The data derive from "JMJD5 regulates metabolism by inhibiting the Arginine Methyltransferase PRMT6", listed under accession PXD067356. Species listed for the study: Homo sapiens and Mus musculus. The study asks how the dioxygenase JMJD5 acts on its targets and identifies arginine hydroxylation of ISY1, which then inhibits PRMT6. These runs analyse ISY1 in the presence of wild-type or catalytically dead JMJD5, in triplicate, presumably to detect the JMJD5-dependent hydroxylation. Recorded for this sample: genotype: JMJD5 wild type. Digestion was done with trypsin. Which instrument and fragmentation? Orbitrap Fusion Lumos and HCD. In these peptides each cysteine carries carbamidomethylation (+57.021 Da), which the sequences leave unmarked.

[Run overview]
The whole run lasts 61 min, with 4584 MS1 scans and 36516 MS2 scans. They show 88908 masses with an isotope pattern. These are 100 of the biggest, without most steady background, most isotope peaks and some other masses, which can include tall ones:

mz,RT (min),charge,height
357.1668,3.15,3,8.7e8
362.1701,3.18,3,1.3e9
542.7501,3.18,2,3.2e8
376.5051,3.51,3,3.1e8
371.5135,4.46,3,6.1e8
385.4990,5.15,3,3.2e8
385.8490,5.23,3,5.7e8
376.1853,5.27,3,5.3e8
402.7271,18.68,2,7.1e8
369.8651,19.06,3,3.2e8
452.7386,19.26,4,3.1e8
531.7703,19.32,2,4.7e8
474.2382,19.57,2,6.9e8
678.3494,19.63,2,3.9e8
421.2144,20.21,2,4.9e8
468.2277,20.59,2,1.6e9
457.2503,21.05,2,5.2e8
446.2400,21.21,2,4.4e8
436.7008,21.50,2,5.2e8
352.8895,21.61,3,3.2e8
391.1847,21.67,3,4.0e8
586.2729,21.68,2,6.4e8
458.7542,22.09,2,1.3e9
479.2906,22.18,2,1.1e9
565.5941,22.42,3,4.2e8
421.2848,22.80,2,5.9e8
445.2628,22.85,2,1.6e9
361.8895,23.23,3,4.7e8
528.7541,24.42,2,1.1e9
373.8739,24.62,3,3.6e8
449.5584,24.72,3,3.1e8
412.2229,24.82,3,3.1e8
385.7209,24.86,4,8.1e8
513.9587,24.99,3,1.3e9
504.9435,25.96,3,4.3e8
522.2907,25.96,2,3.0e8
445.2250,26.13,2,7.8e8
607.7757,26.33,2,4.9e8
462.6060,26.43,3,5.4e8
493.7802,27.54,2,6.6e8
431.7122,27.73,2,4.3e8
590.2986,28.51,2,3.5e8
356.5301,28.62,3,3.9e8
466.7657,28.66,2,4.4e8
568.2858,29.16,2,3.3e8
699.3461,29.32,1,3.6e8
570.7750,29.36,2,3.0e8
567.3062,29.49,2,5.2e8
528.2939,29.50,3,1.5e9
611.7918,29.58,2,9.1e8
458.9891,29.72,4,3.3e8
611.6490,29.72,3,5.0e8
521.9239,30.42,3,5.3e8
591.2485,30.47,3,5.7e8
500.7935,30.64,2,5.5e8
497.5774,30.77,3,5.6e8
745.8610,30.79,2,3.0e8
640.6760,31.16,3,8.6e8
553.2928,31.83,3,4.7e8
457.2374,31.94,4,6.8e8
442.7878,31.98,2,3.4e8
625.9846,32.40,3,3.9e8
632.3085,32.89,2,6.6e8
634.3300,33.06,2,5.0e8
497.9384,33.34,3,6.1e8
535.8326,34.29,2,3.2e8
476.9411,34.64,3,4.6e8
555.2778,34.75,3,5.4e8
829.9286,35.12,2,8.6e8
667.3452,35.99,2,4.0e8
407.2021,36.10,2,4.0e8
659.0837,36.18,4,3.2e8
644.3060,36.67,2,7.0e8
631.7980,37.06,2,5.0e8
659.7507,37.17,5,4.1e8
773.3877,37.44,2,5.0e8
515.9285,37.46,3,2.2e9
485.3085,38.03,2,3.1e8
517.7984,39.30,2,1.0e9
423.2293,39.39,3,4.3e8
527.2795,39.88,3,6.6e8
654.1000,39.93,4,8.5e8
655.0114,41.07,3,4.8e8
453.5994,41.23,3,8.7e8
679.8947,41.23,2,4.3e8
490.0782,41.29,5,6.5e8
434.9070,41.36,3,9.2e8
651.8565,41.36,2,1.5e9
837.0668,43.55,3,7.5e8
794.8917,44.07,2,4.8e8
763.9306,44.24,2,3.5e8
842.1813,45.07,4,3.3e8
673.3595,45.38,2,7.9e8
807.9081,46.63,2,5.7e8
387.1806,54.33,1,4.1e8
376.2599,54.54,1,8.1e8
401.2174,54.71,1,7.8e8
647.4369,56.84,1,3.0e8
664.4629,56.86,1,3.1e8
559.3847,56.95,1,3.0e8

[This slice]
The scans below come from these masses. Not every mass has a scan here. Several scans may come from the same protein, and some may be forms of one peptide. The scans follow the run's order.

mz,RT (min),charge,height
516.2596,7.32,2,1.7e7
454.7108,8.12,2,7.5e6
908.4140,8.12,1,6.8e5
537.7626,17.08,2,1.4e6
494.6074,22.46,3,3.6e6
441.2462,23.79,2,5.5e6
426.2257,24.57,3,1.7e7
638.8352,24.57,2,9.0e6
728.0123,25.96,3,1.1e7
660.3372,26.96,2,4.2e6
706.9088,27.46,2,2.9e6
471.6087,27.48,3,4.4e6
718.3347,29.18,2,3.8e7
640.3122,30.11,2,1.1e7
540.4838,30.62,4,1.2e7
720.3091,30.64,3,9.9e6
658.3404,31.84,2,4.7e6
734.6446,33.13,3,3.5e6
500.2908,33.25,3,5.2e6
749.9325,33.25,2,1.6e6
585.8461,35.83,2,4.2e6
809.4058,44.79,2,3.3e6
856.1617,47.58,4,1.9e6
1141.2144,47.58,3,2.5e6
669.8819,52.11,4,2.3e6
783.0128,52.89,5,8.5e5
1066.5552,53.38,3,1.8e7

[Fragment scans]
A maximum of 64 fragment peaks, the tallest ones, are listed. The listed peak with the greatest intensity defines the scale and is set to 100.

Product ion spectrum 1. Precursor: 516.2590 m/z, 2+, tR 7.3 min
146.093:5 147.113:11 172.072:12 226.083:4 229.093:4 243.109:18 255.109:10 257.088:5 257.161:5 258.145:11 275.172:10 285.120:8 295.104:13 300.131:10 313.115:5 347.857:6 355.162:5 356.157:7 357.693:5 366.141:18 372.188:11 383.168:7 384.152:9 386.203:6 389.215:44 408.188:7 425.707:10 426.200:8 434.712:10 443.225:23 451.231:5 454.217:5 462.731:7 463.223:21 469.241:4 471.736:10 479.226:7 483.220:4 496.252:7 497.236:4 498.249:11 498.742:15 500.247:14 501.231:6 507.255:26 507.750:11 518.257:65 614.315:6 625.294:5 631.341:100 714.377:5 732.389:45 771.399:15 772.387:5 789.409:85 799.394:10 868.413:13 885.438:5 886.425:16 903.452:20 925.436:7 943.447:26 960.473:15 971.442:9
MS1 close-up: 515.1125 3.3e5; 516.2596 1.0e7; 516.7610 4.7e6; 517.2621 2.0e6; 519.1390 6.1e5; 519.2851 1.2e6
Call: AGNGTLENQK (confidence 99%)
Source protein: Nuclear factor of activated T-cells 5 (NFAT5, O94916)
Labelled peaks: y5 = 631.341 | y7 = 789.409 | y4 = 518.257 | y6 = 732.389 | y3 = 389.215 | y9-NH3 = 943.447 | precursor-H2O++ = 507.255 | y8-H2O++ = 443.225 | y8 = 903.452 | b3 = 243.109 | y8-NH3 = 886.425 | y7-H2O = 771.399 | y9 = 960.473 | y4-H2O = 500.247 | int(GN) = 172.072 | precursor-NH3++ = 507.750 | y3-NH3 = 372.188 | y2-NH3 = 258.145 | y1 = 147.113 | b4 = 300.131 | y2 = 275.172 | y9-H2O++ = 471.736 | b5-NH3 = 384.152 | b5-H2O = 383.168 | b6-H2O = 496.252 | y5-NH3 = 614.315 | y4-NH3 = 501.231 | y7-H2O++ = 386.203 | y7-NH3 = 772.387 | y2-H2O = 257.161 | y8-H2O = 885.438 | y6-H2O++ = 357.693 | y6-H2O = 714.377 | b7-H2O = 625.294 | int(GNG) = 229.093 | b3-NH3 = 226.083 | b6-NH3 = 497.236

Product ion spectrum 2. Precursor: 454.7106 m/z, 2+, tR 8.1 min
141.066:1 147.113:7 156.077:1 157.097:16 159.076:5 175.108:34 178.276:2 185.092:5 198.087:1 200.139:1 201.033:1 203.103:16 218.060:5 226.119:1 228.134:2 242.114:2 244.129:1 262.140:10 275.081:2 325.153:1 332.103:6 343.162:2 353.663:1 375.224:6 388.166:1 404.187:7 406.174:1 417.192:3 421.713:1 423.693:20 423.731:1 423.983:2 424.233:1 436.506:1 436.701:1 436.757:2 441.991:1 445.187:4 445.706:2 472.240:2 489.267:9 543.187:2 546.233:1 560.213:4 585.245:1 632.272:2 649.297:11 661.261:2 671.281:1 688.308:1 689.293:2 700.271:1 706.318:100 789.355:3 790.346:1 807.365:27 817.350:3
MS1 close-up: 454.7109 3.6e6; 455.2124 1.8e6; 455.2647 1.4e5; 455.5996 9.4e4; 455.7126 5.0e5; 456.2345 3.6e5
Call: TTGCNLDK (confidence 99%)
Source protein: Nuclear factor of activated T-cells 5 (NFAT5, O94916)
Labelled peaks: y6 = 706.318 | a2 = 175.108 | y7 = 807.365 | b2 = 203.103 | y5 = 649.297 | y2 = 262.140 | y4 = 489.267 | y7++ = 404.187 | y1 = 147.113 | int(GCN) = 332.103 | y3 = 375.224 | int(TG) = 159.076 | int(GC) = 218.060 | b2-H2O = 185.092 | int(GCNL) = 445.187 | y7-H2O = 789.355 | b3-H2O = 242.114 | y6-NH3 = 689.293 | int(CN) = 275.081 | precursor-H2O++ = 445.706 | int(NL) = 228.134 | y4-NH3 = 472.240 | int(NLD) = 343.162 | y5-NH3 = 632.272 | int(TG-H2O) = 141.066 | y2-H2O = 244.129 | y7-NH3 = 790.346 | y5++ = 325.153 | int(NL-CO) = 200.139 | int(CNL) = 388.166 | y6++ = 353.663 | y6-H2O = 688.308

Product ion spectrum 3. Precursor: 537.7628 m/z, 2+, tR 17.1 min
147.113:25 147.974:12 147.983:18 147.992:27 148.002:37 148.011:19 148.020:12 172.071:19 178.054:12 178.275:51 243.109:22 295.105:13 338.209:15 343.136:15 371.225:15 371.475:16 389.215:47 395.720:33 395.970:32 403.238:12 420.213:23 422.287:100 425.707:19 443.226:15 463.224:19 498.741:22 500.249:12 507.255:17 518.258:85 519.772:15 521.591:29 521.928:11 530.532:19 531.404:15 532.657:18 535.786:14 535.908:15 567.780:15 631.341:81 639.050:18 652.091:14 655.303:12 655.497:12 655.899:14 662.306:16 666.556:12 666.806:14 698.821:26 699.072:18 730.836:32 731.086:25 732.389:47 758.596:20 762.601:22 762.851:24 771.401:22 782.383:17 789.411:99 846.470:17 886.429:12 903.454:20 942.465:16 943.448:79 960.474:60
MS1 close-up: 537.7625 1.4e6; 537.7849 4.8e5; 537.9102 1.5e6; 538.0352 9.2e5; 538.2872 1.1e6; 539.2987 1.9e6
Relative to scan 1, the neutral mass is about 43.01 Da heavier. Shared peaks include that scan's y1, y3, y4, y5, y6, y7, y8 and y9. Moved by the same mass: that scan's b4 to 343.136.
Call: (carb)-AGNGTLENQK (confidence 90%)
Source protein: Nuclear factor of activated T-cells 5 (NFAT5, O94916)
Labelled peaks: y7 = 789.411 | y4 = 518.258 | y5 = 631.341 | y9-NH3 = 943.448 | y9 = 960.474 | y3 = 389.215 | y6 = 732.389 | y1 = 147.113 | y7-H2O = 771.401 | y8 = 903.454 | b2 = 172.071 | y9-H2O = 942.465 | y8-H2O++ = 443.226 | b4 = 343.136 | y8-NH3 = 886.429 | y4-H2O = 500.249

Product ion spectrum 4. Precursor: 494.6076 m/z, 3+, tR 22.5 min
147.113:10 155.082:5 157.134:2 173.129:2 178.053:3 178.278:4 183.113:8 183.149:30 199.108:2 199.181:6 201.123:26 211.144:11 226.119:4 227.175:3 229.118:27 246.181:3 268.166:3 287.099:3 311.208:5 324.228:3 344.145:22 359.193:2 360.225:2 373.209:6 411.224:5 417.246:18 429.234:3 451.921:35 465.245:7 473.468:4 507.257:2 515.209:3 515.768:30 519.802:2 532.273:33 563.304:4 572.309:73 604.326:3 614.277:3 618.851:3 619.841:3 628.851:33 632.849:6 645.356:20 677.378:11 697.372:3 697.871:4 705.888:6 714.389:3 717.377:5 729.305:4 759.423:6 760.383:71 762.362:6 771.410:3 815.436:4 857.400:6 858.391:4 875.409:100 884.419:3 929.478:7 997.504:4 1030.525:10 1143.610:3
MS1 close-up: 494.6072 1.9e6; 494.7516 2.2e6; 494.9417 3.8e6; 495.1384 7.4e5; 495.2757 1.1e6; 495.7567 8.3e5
Call: AGPILTNTNRAPEK (confidence 99%)
Source protein: Intermembrane lipid transfer protein VPS13B (VPS13B, Q7Z7G8)
Labelled peaks: y10++ = 572.309 | y12+++ = 451.921 | y11++ = 628.851 | y9++ = 515.768 | y12++ = 677.378 | y1 = 147.113 | y9 = 1030.525 | y8++ = 465.245 | y8 = 929.478 | y3 = 373.209 | y13++ = 705.888 | y10-H2O++ = 563.304 | y7 = 815.436 | b3 = 226.119 | y6 = 714.389 | y10 = 1143.610 | int(GPI) = 268.166 | int(PIL) = 324.228 | y11-H2O++ = 619.841 | y9-NH3++ = 507.257
Probably mixed in: IDDIDGNVK, 2+, precursor 494.75. Ions: b2 = 229.118 | y2 = 246.181 | b3 = 344.145 | y3 = 360.225 | y4 = 417.246 | y5 = 532.273 | y6 = 645.356 | y7 = 760.383 | y8 = 875.409

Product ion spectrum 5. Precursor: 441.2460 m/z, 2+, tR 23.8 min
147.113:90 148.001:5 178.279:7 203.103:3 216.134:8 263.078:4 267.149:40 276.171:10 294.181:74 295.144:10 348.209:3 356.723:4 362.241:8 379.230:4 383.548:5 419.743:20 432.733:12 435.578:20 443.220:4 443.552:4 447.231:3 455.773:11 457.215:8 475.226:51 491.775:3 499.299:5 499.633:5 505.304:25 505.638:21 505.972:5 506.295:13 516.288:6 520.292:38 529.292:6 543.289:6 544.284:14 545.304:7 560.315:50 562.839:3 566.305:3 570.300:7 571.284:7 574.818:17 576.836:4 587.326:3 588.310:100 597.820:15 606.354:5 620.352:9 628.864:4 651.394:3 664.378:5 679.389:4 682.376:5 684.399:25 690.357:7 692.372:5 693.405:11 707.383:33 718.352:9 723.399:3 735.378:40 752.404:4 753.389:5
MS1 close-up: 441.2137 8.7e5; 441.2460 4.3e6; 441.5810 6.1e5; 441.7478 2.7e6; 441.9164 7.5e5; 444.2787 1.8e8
Call: (carb)-RSSTIFK (confidence 85%); alternatively something unlisted (confidence 15%)
Source protein: Nuclear factor of activated T-cells 5 (NFAT5, O94916)
Labelled peaks: b5 = 588.310 | y1 = 147.113 | y2 = 294.181 | b4 = 475.226 | a5 = 560.315 | b6 = 735.378 | a6 = 707.383 | precursor-NH3++ = 432.733 | y2-H2O = 276.171 | b6-NH3 = 718.352 | b4-H2O = 457.215 | b5-NH3 = 571.284 | b5-H2O = 570.300 | y6 = 682.376 | a4 = 447.231

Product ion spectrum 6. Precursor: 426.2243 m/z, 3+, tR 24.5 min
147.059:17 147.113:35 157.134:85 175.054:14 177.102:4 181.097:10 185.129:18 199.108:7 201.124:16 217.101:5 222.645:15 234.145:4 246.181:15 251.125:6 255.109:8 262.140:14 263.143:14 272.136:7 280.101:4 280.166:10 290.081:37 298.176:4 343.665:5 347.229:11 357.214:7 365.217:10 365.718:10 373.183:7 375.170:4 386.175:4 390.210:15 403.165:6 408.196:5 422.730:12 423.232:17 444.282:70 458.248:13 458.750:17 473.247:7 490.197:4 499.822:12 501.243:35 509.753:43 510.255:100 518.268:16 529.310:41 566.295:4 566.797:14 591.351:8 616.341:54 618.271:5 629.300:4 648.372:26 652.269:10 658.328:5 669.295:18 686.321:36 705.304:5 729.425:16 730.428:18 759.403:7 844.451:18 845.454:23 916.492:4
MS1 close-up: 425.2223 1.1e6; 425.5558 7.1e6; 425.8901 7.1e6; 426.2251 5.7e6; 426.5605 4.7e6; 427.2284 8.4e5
Call: DRTQQGFPTVK (confidence 90%)
Source protein: Nuclear factor of activated T-cells 5 (NFAT5, O94916)
Labelled peaks: y4 = 444.282 | b6 = 686.321 | b4 = 501.243 | y1 = 147.113 | y6 = 648.372 | b6-NH3 = 669.295 | y4++ = 222.645 | y2 = 246.181 | y3 = 347.229 | int(PTV-H2O) = 280.166 | y5 = 591.351 | b2-NH3 = 255.109 | b2 = 272.136 | y7-NH3 = 759.403 | b3 = 373.183 | a4 = 473.247 | b4++ = 251.125 | a6 = 658.328 | b6++ = 343.665 | b7-H2O++ = 408.196 | int(PTV) = 298.176 | b5 = 629.300

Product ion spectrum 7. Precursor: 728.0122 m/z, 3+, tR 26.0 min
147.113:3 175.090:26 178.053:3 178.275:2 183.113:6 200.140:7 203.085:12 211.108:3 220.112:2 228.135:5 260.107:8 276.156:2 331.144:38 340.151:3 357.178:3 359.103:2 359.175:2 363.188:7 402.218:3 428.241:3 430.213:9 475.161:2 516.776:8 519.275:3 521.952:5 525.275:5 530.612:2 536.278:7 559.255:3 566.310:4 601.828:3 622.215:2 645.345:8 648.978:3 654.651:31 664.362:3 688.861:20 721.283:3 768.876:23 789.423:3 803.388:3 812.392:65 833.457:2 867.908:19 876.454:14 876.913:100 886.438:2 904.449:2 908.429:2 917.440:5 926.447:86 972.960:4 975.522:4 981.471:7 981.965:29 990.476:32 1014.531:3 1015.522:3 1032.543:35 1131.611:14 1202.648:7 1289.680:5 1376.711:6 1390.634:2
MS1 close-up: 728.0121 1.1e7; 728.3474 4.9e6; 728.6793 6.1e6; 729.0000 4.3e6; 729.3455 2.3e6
Call: AMQVESCSSAVGVSNRGVSEK (confidence 99%)
Source protein: Nuclear factor of activated T-cells 5 (NFAT5, O94916)
Labelled peaks: y17++ = 876.913 | y18++ = 926.447 | y16++ = 812.392 | b3 = 331.144 | y10 = 1032.543 | y19++ = 990.476 | y19-NH3++ = 981.965 | a2 = 175.090 | y15++ = 768.876 | y14++ = 688.861 | y17-H2O++ = 867.908 | y8 = 876.454 | y11 = 1131.611 | b2 = 203.085 | b4 = 430.213 | y10++ = 516.776 | y13++ = 645.345 | int(MQ) = 260.107 | int(QV-CO) = 200.140 | y12 = 1202.648 | y19-H2O++ = 981.471 | y3 = 363.188 | y14 = 1376.711 | int(QV) = 228.135 | y13 = 1289.680 | y18-H2O++ = 917.440 | y11++ = 566.310 | y9 = 975.522 | y12++ = 601.828 | a4 = 402.218 | y10-NH3 = 1015.522 | b5 = 559.255 | y1 = 147.113 | y16-H2O++ = 803.388 | int(QVE) = 357.178 | y10-H2O = 1014.531 | y5 = 519.275 | y7 = 789.423 | int(MQV) = 359.175 | y2 = 276.156

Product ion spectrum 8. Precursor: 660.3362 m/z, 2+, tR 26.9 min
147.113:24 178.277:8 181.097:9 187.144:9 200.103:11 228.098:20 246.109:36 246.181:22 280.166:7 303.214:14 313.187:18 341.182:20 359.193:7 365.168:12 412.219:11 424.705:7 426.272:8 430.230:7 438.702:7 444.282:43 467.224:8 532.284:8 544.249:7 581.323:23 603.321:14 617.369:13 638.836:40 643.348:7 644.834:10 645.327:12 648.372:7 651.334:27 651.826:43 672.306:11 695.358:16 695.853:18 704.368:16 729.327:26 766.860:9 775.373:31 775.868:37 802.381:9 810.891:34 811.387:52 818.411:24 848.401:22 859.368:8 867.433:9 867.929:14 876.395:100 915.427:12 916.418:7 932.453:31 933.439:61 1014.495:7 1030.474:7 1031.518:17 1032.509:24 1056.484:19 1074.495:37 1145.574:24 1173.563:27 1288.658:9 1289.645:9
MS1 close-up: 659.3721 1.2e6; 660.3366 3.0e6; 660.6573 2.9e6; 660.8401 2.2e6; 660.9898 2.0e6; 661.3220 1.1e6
Call: (carb)-DRTQQGFPTVK (confidence 25%); alternatively something unlisted (confidence 75%)
Source protein: Nuclear factor of activated T-cells 5 (NFAT5, O94916), if the peptide is right
Labelled peaks: b7 = 876.395 | precursor-NH3++ = 651.826 | y4 = 444.282 | b9 = 1074.495 | precursor-H2O++ = 651.334 | b10 = 1173.563 | b6 = 729.327 | a10 = 1145.574 | y1 = 147.113 | y10++ = 581.323 | y2 = 246.181 | a7 = 848.401 | b9-H2O = 1056.484 | b6++ = 365.168 | b5 = 672.306 | b7-NH3 = 859.368 | y4-H2O = 426.272 | b4 = 544.249 | b7++ = 438.702 | y6 = 648.372

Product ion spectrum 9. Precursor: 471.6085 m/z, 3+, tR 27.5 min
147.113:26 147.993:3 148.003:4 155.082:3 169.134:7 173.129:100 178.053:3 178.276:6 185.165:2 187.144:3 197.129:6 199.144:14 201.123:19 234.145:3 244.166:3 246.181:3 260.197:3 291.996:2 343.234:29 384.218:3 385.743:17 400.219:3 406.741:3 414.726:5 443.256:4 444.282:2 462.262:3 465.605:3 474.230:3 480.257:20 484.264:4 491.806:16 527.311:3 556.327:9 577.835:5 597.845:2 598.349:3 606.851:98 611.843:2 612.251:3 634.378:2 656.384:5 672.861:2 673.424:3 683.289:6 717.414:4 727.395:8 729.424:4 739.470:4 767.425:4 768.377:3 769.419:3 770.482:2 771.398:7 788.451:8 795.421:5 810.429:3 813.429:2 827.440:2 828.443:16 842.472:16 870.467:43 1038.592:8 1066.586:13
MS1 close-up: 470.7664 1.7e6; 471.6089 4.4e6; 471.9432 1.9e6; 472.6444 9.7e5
Call: TVTESRPLSVPVK (confidence 99%)
Source protein: Intermembrane lipid transfer protein VPS13B (VPS13B, Q7Z7G8)
Labelled peaks: a2 = 173.129 | y11++ = 606.851 | y3 = 343.234 | y1 = 147.113 | b2 = 201.123 | y9++ = 491.806 | y10++ = 556.327 | b7 = 771.398 | int(VP-CO) = 169.134 | int(VP) = 197.129 | y12++ = 656.384 | y7 = 739.470 | y11-H2O++ 13C = 598.349 | int(TESR) = 474.230 | precursor-H2O+++ = 465.605 | y2 = 246.181 | y11-H2O++ = 597.845

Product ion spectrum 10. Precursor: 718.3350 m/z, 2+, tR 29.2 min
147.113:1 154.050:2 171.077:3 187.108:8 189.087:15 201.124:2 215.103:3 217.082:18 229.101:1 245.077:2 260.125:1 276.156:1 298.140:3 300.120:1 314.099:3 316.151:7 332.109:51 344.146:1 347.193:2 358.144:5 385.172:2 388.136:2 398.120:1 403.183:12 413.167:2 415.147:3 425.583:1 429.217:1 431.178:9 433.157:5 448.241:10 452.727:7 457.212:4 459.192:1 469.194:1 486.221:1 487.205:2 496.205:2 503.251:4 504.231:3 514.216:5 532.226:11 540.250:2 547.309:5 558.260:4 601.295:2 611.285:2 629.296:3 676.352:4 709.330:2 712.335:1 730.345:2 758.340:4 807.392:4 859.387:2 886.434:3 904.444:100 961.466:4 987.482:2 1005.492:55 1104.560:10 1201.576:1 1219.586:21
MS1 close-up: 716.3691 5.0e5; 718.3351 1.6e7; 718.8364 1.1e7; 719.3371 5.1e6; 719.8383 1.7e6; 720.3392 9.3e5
Call: SEDVTPMEVTAEK (confidence 99%)
Source protein: Nuclear factor of activated T-cells 5 (NFAT5, O94916)
Labelled peaks: y8 = 904.444 | y9 = 1005.492 | b3 = 332.109 | y11 = 1219.586 | b2 = 217.082 | a2 = 189.087 | a4 = 403.183 | b5 = 532.226 | y4 = 448.241 | y10 = 1104.560 | b4 = 431.178 | int(DV-CO) = 187.108 | int(DVT) = 316.151 | y8++ = 452.727 | b5-H2O = 514.216 | y5 = 547.309 | int(PME) = 358.144 | y6 = 676.352 | int(PMEVT) = 558.260 | y7 = 807.392 | int(PMEV) = 457.212 | y9++ = 503.251 | int(DVT-H2O) = 298.140 | int(DV) = 215.103 | b3-H2O = 314.099 | int(PMEVTA) = 629.296 | a5 = 504.231 | y8-H2O = 886.434 | int(VT) = 201.124 | y9-H2O = 987.482 | y3 = 347.193 | precursor-H2O++ = 709.330 | int(ED) = 245.077 | b4-H2O = 413.167 | y11-H2O++ = 601.295 | int(TPME) = 459.192 | y2 = 276.156 | y1 = 147.113 | int(EDV) = 344.146 | y11-H2O = 1201.576 | int(VTPM) = 429.217 | int(PM) = 229.101

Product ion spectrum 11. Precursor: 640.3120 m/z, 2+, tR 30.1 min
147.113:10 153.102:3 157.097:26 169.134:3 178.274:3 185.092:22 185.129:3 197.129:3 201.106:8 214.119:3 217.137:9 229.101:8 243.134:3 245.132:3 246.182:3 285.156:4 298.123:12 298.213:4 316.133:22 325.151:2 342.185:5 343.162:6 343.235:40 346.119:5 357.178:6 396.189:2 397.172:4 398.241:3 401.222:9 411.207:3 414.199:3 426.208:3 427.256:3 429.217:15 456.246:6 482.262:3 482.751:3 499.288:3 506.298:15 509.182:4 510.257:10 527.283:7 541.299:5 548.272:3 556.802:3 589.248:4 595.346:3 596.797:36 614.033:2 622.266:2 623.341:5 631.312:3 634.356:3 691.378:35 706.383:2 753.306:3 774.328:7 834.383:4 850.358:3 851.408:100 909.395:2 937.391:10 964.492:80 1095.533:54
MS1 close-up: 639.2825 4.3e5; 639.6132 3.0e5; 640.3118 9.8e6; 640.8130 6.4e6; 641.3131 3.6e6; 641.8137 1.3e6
Call: SPMLCGQYPVK (confidence 99%)
Source protein: Nuclear factor of activated T-cells 5 (NFAT5, O94916)
Labelled peaks: y7 = 851.408 | y8 = 964.492 | y9 = 1095.533 | y3 = 343.235 | y10++ = 596.797 | y6 = 691.378 | a2 = 157.097 | b3 = 316.133 | b2 = 185.092 | y4 = 506.298 | b4 = 429.217 | b3-H2O = 298.123 | y1 = 147.113 | b8 = 937.391 | a4 = 401.222 | int(ML-CO) = 217.137 | int(PM) = 229.101 | int(PM-CO) = 201.106 | b7 = 774.328 | int(CGQ) = 346.119 | int(PML) = 342.185 | y7-NH3 = 834.383 | b5 = 589.248 | int(CGQY) = 509.182 | int(PV) = 197.129 | y8++ = 482.751 | y2 = 246.182 | precursor-H2O++ = 631.312 | y9++ = 548.272 | y7++ = 426.208 | int(PV-CO) = 169.134 | y5 = 634.356 | b4-H2O = 411.207 | int(ML) = 245.132 | a8 = 909.395

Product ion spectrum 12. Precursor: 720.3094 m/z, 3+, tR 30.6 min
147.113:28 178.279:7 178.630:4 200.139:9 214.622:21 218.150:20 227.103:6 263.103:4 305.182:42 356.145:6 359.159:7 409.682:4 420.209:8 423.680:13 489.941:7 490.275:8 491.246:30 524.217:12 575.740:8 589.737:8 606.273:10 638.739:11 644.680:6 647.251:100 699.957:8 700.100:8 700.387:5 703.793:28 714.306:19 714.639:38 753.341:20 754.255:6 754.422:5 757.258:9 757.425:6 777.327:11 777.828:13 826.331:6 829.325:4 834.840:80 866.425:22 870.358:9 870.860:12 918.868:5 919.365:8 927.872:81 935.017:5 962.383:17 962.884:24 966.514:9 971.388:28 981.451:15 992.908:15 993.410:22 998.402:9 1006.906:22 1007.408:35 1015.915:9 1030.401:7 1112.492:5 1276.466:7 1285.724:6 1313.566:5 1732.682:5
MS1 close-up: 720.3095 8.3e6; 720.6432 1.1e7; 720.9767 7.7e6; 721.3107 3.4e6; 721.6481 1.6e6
Call: RRDCEESNMDIFDADSAK (confidence 99%)
Source protein: Nuclear factor of activated T-cells 5 (NFAT5, O94916)
Labelled peaks: b10++ = 647.251 | b15++ = 927.872 | b13++ = 834.840 | y3 = 305.182 | precursor-NH3+++ = 714.639 | b17++ 13C = 1007.408 | y5 = 491.246 | y1 = 147.113 | b11++ = 703.793 | b16++ = 971.388 | b16-NH3++ = 962.884 | b17++ = 1006.906 | y17-H2O++ 13C = 993.410 | y8 = 866.425 | b3++ = 214.622 | y2 = 218.150 | y7 = 753.341 | precursor-H2O+++ = 714.306 | b16-H2O++ = 962.383 | y17-H2O++ = 992.908 | y9 = 981.451 | b6++ = 423.680 | b12++ 13C = 777.828 | b8++ = 524.217 | b14++ 13C = 870.860 | b12++ = 777.327 | b10-NH3++ = 638.739 | y6 = 606.273 | b14++ = 870.358 | y2-H2O = 200.139 | b17-NH3++ = 998.402 | b15-NH3++ = 919.365 | b9++ = 589.737 | y4 = 420.209 | b10-NH3 = 1276.466 | b8-NH3 = 1030.401 | b5++ = 359.159 | b13-NH3++ = 826.331 | y10 = 1112.492 | y12 = 1313.566 | b15-H2O++ = 918.868 | int(FD) = 263.103 | b6-NH3 = 829.325

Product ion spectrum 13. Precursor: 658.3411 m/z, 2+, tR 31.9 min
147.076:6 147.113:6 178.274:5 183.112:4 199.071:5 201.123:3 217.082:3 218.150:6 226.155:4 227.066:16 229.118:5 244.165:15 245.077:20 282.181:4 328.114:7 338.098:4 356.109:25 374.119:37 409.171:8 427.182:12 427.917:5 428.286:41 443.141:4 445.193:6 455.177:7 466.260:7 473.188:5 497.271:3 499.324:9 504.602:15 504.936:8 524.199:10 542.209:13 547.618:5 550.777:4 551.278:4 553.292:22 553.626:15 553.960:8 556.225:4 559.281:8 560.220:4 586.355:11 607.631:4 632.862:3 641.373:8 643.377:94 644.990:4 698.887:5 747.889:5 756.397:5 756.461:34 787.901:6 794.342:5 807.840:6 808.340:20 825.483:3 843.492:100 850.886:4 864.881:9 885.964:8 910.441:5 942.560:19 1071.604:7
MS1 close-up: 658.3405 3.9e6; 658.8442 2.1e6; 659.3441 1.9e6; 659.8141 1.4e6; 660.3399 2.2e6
Call: EDEVSIGSAPLAK (confidence 99%)
Source protein: Intermembrane lipid transfer protein VPS13B (VPS13B, Q7Z7G8)
Labelled peaks: y9 = 843.492 | y7 = 643.377 | y4 = 428.286 | b3 = 374.119 | y8 = 756.461 | b3-H2O = 356.109 | b2 = 245.077 | y10 = 942.560 | b2-H2O = 227.066 | b5-H2O = 542.209 | y6 = 586.355 | y5 = 499.324 | b4-H2O = 455.177 | y11 = 1071.604 | y1 = 147.113 | a4 = 445.193 | y2 = 218.150 | int(EV) = 229.118 | b4 = 473.188 | int(APL) = 282.181 | b5 = 560.220 | y2-NH3 = 201.123 | y9-H2O = 825.483 | a2 = 217.082

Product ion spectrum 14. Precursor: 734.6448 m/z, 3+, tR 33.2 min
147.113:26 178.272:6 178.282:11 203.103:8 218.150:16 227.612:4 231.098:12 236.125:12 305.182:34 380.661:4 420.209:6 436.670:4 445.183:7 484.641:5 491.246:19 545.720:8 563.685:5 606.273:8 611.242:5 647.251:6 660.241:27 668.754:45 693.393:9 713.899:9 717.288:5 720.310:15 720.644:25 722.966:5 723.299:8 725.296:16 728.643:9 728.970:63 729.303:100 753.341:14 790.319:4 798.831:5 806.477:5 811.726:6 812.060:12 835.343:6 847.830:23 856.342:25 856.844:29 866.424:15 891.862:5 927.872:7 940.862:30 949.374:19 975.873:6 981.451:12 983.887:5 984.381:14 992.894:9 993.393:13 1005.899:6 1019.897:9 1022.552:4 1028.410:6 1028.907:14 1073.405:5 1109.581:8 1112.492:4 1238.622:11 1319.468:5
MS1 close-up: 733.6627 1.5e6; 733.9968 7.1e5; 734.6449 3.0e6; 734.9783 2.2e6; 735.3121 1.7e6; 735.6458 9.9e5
Relative to scan 12, the neutral mass is about 43.01 Da heavier. Recurring here: that scan's y3, y4, y5, y6, y7, y8, y9 and y10. Moved by the same mass, divided by the ion's charge: scan 12's b3++ to 236.125, b5++ to 380.661, b6++ to 445.183, b8++ to 545.720, b9++ to 611.242.
Call: (carb)-RRDCEESNMDIFDADSAK (confidence 55%); alternatively something unlisted (confidence 45%)
Source protein: Nuclear factor of activated T-cells 5 (NFAT5, O94916), if the peptide is right
Labelled peaks: precursor-NH3+++ 13C = 729.303 | precursor-NH3+++ = 728.970 | b10++ = 668.754 | y3 = 305.182 | b15-NH3++ = 940.862 | b13++ 13C = 856.844 | b10-NH3++ = 660.241 | y1 = 147.113 | b13++ = 856.342 | b13-NH3++ = 847.830 | y5 = 491.246 | b15++ = 949.374 | b11++ = 725.296 | y2 = 218.150 | y8 = 866.424 | b16-NH3++ = 984.381 | y7 = 753.341 | b17++ 13C = 1028.907 | y17-NH3++ = 993.393 | y9 = 981.451 | b3++ = 236.125 | b17-NH3++ = 1019.897 | b16++ = 992.894 | precursor-H2O+++ = 728.643 | b8++ = 545.720 | y6 = 606.273 | b6++ = 445.183 | b17++ = 1028.410 | y4 = 420.209 | b14++ = 891.862 | b10-NH3 = 1319.468 | b12++ = 798.831 | b8-NH3 = 1073.405 | b16-H2O++ = 983.887 | b9++ = 611.242 | b6-NH3++ = 436.670 | y10 = 1112.492 | b3-NH3++ = 227.612 | b12-NH3++ = 790.319 | b5++ = 380.661

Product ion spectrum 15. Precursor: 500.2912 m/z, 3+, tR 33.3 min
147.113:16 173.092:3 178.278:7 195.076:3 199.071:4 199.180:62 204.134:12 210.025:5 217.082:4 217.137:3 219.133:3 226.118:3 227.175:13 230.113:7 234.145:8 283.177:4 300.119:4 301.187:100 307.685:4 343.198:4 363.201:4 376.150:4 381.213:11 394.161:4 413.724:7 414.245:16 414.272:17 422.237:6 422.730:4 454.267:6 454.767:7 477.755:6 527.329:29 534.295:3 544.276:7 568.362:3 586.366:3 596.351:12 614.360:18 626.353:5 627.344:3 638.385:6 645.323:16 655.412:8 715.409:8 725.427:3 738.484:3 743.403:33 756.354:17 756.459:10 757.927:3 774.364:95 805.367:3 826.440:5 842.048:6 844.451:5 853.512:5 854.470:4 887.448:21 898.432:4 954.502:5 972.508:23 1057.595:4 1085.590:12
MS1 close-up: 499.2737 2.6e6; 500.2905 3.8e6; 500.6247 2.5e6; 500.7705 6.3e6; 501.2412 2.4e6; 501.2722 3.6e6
Call: RSLGLSETQIIPGK (confidence 99%)
Source protein: Intermembrane lipid transfer protein VPS13B (VPS13B, Q7Z7G8)
Labelled peaks: y3 = 301.187 | b7 = 743.403 | b5 = 527.329 | b9 = 972.508 | b6 = 614.360 | y4 = 414.272 | b4 = 414.245 | y1 = 147.113 | b6-H2O = 596.351 | y2 = 204.134 | b10 = 1085.590 | y7 = 756.459 | a7 = 715.409 | y6 = 655.412 | int(TQ) = 230.113 | b8-H2O++ = 413.724 | b9-H2O++ = 477.755 | y6-NH3 = 638.385 | b8 = 844.451 | b8-H2O = 826.440 | b9-H2O = 954.502 | int(SE-H2O) = 199.071 | b8++ = 422.730 | b7-H2O++ = 363.201 | int(SE) = 217.082 | int(TQI) = 343.198 | b6++ = 307.685 | y3-H2O = 283.177 | a10 = 1057.595 | a6 = 586.366 | b10-H2O++ = 534.295
Probably mixed in: LIETYFSK, 2+, precursor 500.77. Ions: b2 = 227.175 | y2 = 234.145 | y3 = 381.213 | y4 = 544.276 | y5 = 645.323 | y6 = 774.364 | y7 = 887.448

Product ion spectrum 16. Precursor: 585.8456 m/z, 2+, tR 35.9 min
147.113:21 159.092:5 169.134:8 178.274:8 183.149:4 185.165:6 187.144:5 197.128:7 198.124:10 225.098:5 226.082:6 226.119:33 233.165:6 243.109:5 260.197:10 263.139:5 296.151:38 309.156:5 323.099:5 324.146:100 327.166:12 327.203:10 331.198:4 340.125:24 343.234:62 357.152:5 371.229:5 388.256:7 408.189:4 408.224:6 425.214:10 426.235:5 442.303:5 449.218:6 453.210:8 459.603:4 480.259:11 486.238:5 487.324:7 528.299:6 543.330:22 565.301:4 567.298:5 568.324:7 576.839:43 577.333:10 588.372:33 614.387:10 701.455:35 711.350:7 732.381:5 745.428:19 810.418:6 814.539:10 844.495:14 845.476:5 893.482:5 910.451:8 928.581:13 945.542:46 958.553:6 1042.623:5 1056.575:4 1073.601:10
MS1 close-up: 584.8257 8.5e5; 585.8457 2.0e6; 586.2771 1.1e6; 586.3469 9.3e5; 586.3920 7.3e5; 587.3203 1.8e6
Call: QNNLLTVQLK (confidence 99%)
Source protein: Intermembrane lipid transfer protein VPS13B (VPS13B, Q7Z7G8)
Labelled peaks: precursor-H2O++ = 576.839 | y6 = 701.455 | y5 = 588.372 | b3-NH3 = 340.125 | y1 = 147.113 | y8 = 928.581 | y2 = 260.197 | precursor-NH3++ = 577.333 | y7 = 814.539 | b4-NH3 = 453.210 | y4 = 487.324 | y3 = 388.256 | b2-NH3 = 226.082 | y3-NH3 = 371.229 | b8-H2O = 893.482 | y9 = 1042.623 | b2-H2O = 225.098 | b2 = 243.109 | b3 = 357.152

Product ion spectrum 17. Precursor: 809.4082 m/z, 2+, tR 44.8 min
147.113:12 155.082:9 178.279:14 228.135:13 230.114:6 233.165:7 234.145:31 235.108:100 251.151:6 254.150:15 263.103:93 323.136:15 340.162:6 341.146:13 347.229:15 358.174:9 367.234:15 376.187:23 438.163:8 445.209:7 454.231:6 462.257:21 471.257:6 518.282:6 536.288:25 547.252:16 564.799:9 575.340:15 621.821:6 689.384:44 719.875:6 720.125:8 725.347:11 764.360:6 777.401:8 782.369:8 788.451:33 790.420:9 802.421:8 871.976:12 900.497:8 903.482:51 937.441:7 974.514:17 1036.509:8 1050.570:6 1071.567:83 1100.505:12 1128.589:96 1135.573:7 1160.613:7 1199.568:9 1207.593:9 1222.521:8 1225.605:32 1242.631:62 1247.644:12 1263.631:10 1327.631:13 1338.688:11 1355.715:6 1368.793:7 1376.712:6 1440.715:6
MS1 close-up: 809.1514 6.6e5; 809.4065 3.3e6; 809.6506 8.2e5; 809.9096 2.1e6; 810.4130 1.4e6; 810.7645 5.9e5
Call: DFLNGPADVNLDISK (confidence 99%)
Source protein: Intermembrane lipid transfer protein VPS13B (VPS13B, Q7Z7G8)
Labelled peaks: a2 = 235.108 | y11 = 1128.589 | b2 = 263.103 | y10 = 1071.567 | y12 = 1242.631 | y8 = 903.482 | y6 = 689.384 | y7 = 788.451 | y12-NH3 = 1225.605 | y2 = 234.145 | y10++ = 536.288 | b3 = 376.187 | y4 = 462.257 | y9 = 974.514 | b5 = 547.252 | y5 = 575.340 | y3 = 347.229 | int(GPAD) = 341.146 | int(LN) = 228.135 | y1 = 147.113 | y13-NH3 = 1338.688 | y11++ = 564.799 | int(GP) = 155.082 | b3-H2O = 358.174 | y12++ = 621.821 | int(NGPA) = 340.162 | y13 = 1355.715

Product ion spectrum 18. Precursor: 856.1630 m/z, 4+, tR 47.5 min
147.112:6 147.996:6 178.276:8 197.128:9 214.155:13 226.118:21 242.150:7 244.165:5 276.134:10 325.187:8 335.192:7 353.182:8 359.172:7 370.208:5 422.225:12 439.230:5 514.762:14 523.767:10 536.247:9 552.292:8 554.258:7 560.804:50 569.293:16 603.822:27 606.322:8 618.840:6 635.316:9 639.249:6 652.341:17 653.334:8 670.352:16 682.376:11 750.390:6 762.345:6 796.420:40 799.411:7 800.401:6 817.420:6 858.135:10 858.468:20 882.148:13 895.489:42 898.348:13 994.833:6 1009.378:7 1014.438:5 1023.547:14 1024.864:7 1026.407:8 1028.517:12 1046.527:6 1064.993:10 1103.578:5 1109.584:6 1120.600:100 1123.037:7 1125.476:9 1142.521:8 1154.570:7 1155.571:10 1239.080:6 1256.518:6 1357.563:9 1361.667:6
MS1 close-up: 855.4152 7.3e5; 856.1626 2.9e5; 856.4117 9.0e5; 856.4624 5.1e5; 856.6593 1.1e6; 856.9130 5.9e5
Call: QIQNSVFQTMVQMQHSGDNQPQVNLFSSTK (confidence 99%)
Source protein: Nuclear factor of activated T-cells 5 (NFAT5, O94916)
Labelled peaks: y10 = 1120.600 | y10++ = 560.804 | y8 = 895.489 | y7 = 796.420 | int(QP) = 226.118 | b6-H2O = 652.341 | y5 = 569.293 | b6 = 670.352 | y9 = 1023.547 | a2 = 214.155 | y4 = 422.225 | b9-H2O = 1028.517 | y6 = 682.376 | y19-NH3++ = 1064.993 | int(FQ) = 276.134 | b3-NH3 = 353.182 | int(PQV) = 325.187 | b20-H2O++ = 1142.521 | y10-NH3++ = 552.292 | y3 = 335.192 | b2 = 242.150 | b5-NH3 = 554.258 | y20++ = 1123.037 | int(MVQ) = 359.172 | b7-H2O = 799.411 | b7-NH3 = 800.401 | b7 = 817.420 | b9 = 1046.527 | y1 = 147.112 | y22++ = 1239.080 | b3 = 370.208 | int(PQVN) = 439.230 | y10-NH3 = 1103.578

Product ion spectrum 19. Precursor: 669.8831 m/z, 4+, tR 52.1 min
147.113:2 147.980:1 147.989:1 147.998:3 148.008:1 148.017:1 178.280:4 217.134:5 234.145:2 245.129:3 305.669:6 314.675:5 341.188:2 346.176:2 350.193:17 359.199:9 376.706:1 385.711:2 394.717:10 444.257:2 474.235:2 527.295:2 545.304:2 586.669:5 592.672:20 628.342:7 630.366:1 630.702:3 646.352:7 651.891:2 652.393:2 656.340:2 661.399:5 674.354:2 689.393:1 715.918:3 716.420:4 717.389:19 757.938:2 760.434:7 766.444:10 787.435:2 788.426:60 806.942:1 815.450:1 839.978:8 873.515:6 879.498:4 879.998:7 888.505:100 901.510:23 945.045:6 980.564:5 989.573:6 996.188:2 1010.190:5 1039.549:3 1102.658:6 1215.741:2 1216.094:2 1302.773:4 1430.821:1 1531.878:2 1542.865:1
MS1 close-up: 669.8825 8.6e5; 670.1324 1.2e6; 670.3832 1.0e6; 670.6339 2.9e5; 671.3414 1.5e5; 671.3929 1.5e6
Call: RSSLTTAALPFTQSILTQVGRTLSK (confidence 99%)
Source protein: TBC1 domain family member 25 (TBC1D25, Q3MII6)
Labelled peaks: y16++ = 888.505 | b8 = 788.426 | b9 = 901.510 | y16+++ = 592.672 | b7 = 717.389 | b7-H2O++ = 350.193 | b8++ = 394.717 | y14++ = 766.444 | b7++ = 359.199 | y15++ = 839.978 | b6 = 646.352 | y16-NH3++ = 879.998 | b6-H2O = 628.342 | a8 = 760.434 | y9 = 989.573 | y10 = 1102.658 | a9 = 873.515 | y17++ = 945.045 | y6 = 661.399 | int(PF-CO) = 217.134 | y18++ = 980.564 | b6-H2O++ = 314.675 | y16-H2O++ = 879.498 | y13++ 13C = 716.420 | y12 = 1302.773 | y13++ = 715.918 | int(PF) = 245.129 | y17+++ 13C = 630.702 | int(PFT) = 346.176 | int(PFTQ) = 474.235 | y12++ 13C = 652.393 | y2 = 234.145 | y12++ = 651.891 | b5 = 545.304 | y11 = 1215.741 | b5-H2O = 527.295 | b8-H2O++ = 385.711 | y1 = 147.113 | b4 = 444.257 | y14 = 1531.878 | int(PFTQSI) = 674.354 | a7 = 689.393 | y17+++ = 630.366 | y13 = 1430.821

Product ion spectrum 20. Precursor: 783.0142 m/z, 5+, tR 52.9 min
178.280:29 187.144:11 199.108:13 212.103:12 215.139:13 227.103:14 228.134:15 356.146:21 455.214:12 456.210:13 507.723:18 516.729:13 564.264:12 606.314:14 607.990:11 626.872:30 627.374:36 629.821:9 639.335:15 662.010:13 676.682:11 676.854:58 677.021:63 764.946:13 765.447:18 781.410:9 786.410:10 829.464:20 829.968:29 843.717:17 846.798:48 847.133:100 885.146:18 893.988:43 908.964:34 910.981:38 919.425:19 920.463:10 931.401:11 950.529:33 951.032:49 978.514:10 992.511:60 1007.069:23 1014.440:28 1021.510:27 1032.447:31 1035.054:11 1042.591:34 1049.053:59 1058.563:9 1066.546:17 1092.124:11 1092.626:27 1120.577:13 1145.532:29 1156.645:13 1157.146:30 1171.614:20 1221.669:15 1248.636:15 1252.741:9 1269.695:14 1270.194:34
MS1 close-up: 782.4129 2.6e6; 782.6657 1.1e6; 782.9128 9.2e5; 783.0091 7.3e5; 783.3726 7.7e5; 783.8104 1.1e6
Call: SDIKDENETILNPEEVALLEEYIPTRHTSVTLLK with an M+1 precursor (confidence 90%)
Source protein: Intermembrane lipid transfer protein VPS13B (VPS13B, Q7Z7G8)
Labelled peaks: y22+++ 13C = 847.133 | y16++ 13C = 951.032 | y22+++ = 846.798 | y15++ = 893.988 | y11++ 13C = 627.374 | y22++ 13C = 1270.194 | y18++ = 1042.591 | y16++ = 950.529 | b9 = 1032.447 | y11++ = 626.872 | y20++ 13C = 1157.146 | b10 = 1145.532 | y14++ 13C = 829.968 | b9-H2O = 1014.440 | y19++ 13C = 1092.626 | y17++ = 1007.069 | int(PEE) = 356.146 | y14++ = 829.464 | b9-H2O++ = 507.723 | y13++ 13C = 765.447 | int(PEEVAL) = 639.335 | y22++ = 1269.695 | y20++ = 1156.645 | b9++ = 516.729 | y13++ = 764.946 | int(PEEV) = 455.214 | b10-H2O++ = 564.264 | y3++ = 187.144 | y19++ = 1092.124 | b8 = 931.401 | y11 = 1252.741

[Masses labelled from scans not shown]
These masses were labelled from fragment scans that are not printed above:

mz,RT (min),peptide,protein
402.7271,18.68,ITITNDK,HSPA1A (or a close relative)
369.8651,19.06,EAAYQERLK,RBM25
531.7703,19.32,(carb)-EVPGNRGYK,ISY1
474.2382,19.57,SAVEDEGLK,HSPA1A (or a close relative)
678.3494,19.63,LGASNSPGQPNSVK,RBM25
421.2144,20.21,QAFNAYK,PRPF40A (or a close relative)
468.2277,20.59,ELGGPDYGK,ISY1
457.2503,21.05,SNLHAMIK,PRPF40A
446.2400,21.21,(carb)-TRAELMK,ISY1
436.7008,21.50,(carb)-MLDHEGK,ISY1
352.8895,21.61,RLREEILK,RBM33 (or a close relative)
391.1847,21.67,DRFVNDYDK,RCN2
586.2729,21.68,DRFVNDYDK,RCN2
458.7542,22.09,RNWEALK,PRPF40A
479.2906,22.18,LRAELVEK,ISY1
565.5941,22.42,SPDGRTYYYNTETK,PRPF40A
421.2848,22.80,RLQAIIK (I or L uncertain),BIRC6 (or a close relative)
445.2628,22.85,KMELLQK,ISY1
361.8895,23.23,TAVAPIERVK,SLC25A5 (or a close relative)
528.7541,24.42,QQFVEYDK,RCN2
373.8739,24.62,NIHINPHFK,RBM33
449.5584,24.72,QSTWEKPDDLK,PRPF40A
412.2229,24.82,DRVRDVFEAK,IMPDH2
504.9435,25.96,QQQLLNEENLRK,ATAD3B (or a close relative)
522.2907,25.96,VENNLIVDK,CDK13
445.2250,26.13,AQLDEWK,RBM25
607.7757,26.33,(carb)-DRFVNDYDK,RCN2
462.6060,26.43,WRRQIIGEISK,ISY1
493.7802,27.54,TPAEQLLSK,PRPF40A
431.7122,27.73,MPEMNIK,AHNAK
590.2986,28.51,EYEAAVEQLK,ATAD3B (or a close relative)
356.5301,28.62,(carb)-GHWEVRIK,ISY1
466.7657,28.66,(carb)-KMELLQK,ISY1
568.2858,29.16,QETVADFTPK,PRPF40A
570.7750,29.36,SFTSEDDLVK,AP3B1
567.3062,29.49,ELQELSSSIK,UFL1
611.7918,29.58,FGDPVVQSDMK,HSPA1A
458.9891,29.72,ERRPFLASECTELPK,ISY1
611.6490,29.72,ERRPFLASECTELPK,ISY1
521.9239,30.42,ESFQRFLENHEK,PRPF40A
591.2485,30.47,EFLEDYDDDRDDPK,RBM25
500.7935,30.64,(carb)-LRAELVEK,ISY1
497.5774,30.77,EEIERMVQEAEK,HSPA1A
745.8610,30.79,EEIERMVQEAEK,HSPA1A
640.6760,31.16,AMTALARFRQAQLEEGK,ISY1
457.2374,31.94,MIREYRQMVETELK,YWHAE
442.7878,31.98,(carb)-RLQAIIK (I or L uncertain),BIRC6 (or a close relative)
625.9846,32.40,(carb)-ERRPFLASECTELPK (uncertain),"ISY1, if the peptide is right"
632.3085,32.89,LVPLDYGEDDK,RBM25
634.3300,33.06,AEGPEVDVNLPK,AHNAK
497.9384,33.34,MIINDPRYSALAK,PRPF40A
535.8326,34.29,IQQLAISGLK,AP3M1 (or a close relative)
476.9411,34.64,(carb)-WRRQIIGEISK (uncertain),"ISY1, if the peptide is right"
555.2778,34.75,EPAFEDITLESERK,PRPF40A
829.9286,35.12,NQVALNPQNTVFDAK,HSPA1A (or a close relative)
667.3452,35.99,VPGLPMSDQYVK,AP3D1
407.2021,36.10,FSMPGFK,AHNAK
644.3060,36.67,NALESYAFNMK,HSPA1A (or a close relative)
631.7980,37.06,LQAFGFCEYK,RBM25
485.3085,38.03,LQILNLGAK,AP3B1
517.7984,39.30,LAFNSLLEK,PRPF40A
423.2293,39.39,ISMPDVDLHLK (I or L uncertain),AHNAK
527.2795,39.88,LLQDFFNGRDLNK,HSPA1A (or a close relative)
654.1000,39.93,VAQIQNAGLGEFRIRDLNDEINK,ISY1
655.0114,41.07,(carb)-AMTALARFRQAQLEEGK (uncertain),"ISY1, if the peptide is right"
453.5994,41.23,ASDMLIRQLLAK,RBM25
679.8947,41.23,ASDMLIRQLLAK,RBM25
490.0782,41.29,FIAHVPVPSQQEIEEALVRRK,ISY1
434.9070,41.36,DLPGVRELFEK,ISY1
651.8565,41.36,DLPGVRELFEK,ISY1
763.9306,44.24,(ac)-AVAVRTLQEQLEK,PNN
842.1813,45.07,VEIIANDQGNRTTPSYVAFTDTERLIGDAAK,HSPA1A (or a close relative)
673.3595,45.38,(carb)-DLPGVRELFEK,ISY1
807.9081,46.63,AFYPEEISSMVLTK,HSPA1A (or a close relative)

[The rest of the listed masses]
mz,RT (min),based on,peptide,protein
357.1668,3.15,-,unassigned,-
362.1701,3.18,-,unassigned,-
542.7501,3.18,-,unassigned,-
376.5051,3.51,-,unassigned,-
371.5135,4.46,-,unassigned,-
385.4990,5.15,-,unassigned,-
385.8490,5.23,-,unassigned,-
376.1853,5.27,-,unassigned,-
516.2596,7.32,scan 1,AGNGTLENQK,NFAT5
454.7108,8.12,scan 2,TTGCNLDK,NFAT5
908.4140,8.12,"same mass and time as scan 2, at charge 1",TTGCNLDK,NFAT5
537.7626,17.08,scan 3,(carb)-AGNGTLENQK,NFAT5
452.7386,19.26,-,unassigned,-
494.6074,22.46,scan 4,AGPILTNTNRAPEK,VPS13B
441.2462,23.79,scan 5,(carb)-RSSTIFK,NFAT5
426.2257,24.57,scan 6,DRTQQGFPTVK,NFAT5
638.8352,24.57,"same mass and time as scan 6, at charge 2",DRTQQGFPTVK,NFAT5
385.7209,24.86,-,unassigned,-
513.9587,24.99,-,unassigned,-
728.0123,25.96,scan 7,AMQVESCSSAVGVSNRGVSEK,NFAT5
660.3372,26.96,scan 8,(carb)-DRTQQGFPTVK (only a guess),"NFAT5, if the peptide is right"
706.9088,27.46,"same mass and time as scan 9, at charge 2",TVTESRPLSVPVK,VPS13B
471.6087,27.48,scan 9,TVTESRPLSVPVK,VPS13B
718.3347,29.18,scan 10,SEDVTPMEVTAEK,NFAT5
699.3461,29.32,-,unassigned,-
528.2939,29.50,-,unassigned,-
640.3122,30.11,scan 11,SPMLCGQYPVK,NFAT5
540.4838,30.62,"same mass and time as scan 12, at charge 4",RRDCEESNMDIFDADSAK,NFAT5
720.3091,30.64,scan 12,RRDCEESNMDIFDADSAK,NFAT5
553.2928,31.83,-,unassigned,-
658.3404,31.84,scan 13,EDEVSIGSAPLAK,VPS13B
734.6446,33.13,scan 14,(carb)-RRDCEESNMDIFDADSAK (uncertain),"NFAT5, if the peptide is right"
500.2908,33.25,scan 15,RSLGLSETQIIPGK,VPS13B
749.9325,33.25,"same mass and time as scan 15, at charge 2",RSLGLSETQIIPGK,VPS13B
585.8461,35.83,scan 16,QNNLLTVQLK,VPS13B
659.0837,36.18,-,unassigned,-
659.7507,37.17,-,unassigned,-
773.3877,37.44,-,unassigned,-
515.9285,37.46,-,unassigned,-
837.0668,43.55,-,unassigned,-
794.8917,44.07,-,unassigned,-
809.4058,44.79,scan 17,DFLNGPADVNLDISK,VPS13B
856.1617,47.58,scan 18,QIQNSVFQTMVQMQHSGDNQPQVNLFSSTK,NFAT5
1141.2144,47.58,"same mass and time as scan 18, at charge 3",QIQNSVFQTMVQMQHSGDNQPQVNLFSSTK,NFAT5
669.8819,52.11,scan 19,RSSLTTAALPFTQSILTQVGRTLSK,TBC1D25
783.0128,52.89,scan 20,SDIKDENETILNPEEVALLEEYIPTRHTSVTLLK with an M+1 precursor,VPS13B
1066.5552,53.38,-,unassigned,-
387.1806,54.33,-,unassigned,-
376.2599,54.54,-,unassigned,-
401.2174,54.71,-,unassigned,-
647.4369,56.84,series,"likely an ethoxylated polymer, in a series with steps of C2H4O",-
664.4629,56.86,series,"likely an ethoxylated polymer, in a series with steps of C2H4O",-
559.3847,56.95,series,"likely an ethoxylated polymer, in a series with steps of C2H4O",-

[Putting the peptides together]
- Scans 1, 2, 3, 5, 6, 7, 10, 11, 12 and 18: 9 peptides of Nuclear factor of activated T-cells 5 (NFAT5, O94916). These scans cover residues 102-122, 214-231, 250-259, 266-276, 307-317, 577-584, 604-623 and 999-1028 of its 1531 residues. Scans 8 and 14 may belong here too.
- Scans 4, 9, 13, 15, 16, 17 and 20: 7 peptides of Intermembrane lipid transfer protein VPS13B (VPS13B, Q7Z7G8). These scans cover residues 614-647, 995-1007, 1025-1037, 2035-2049, 2864-2877, 3370-3383 and 3922-3931 of its 4022 residues.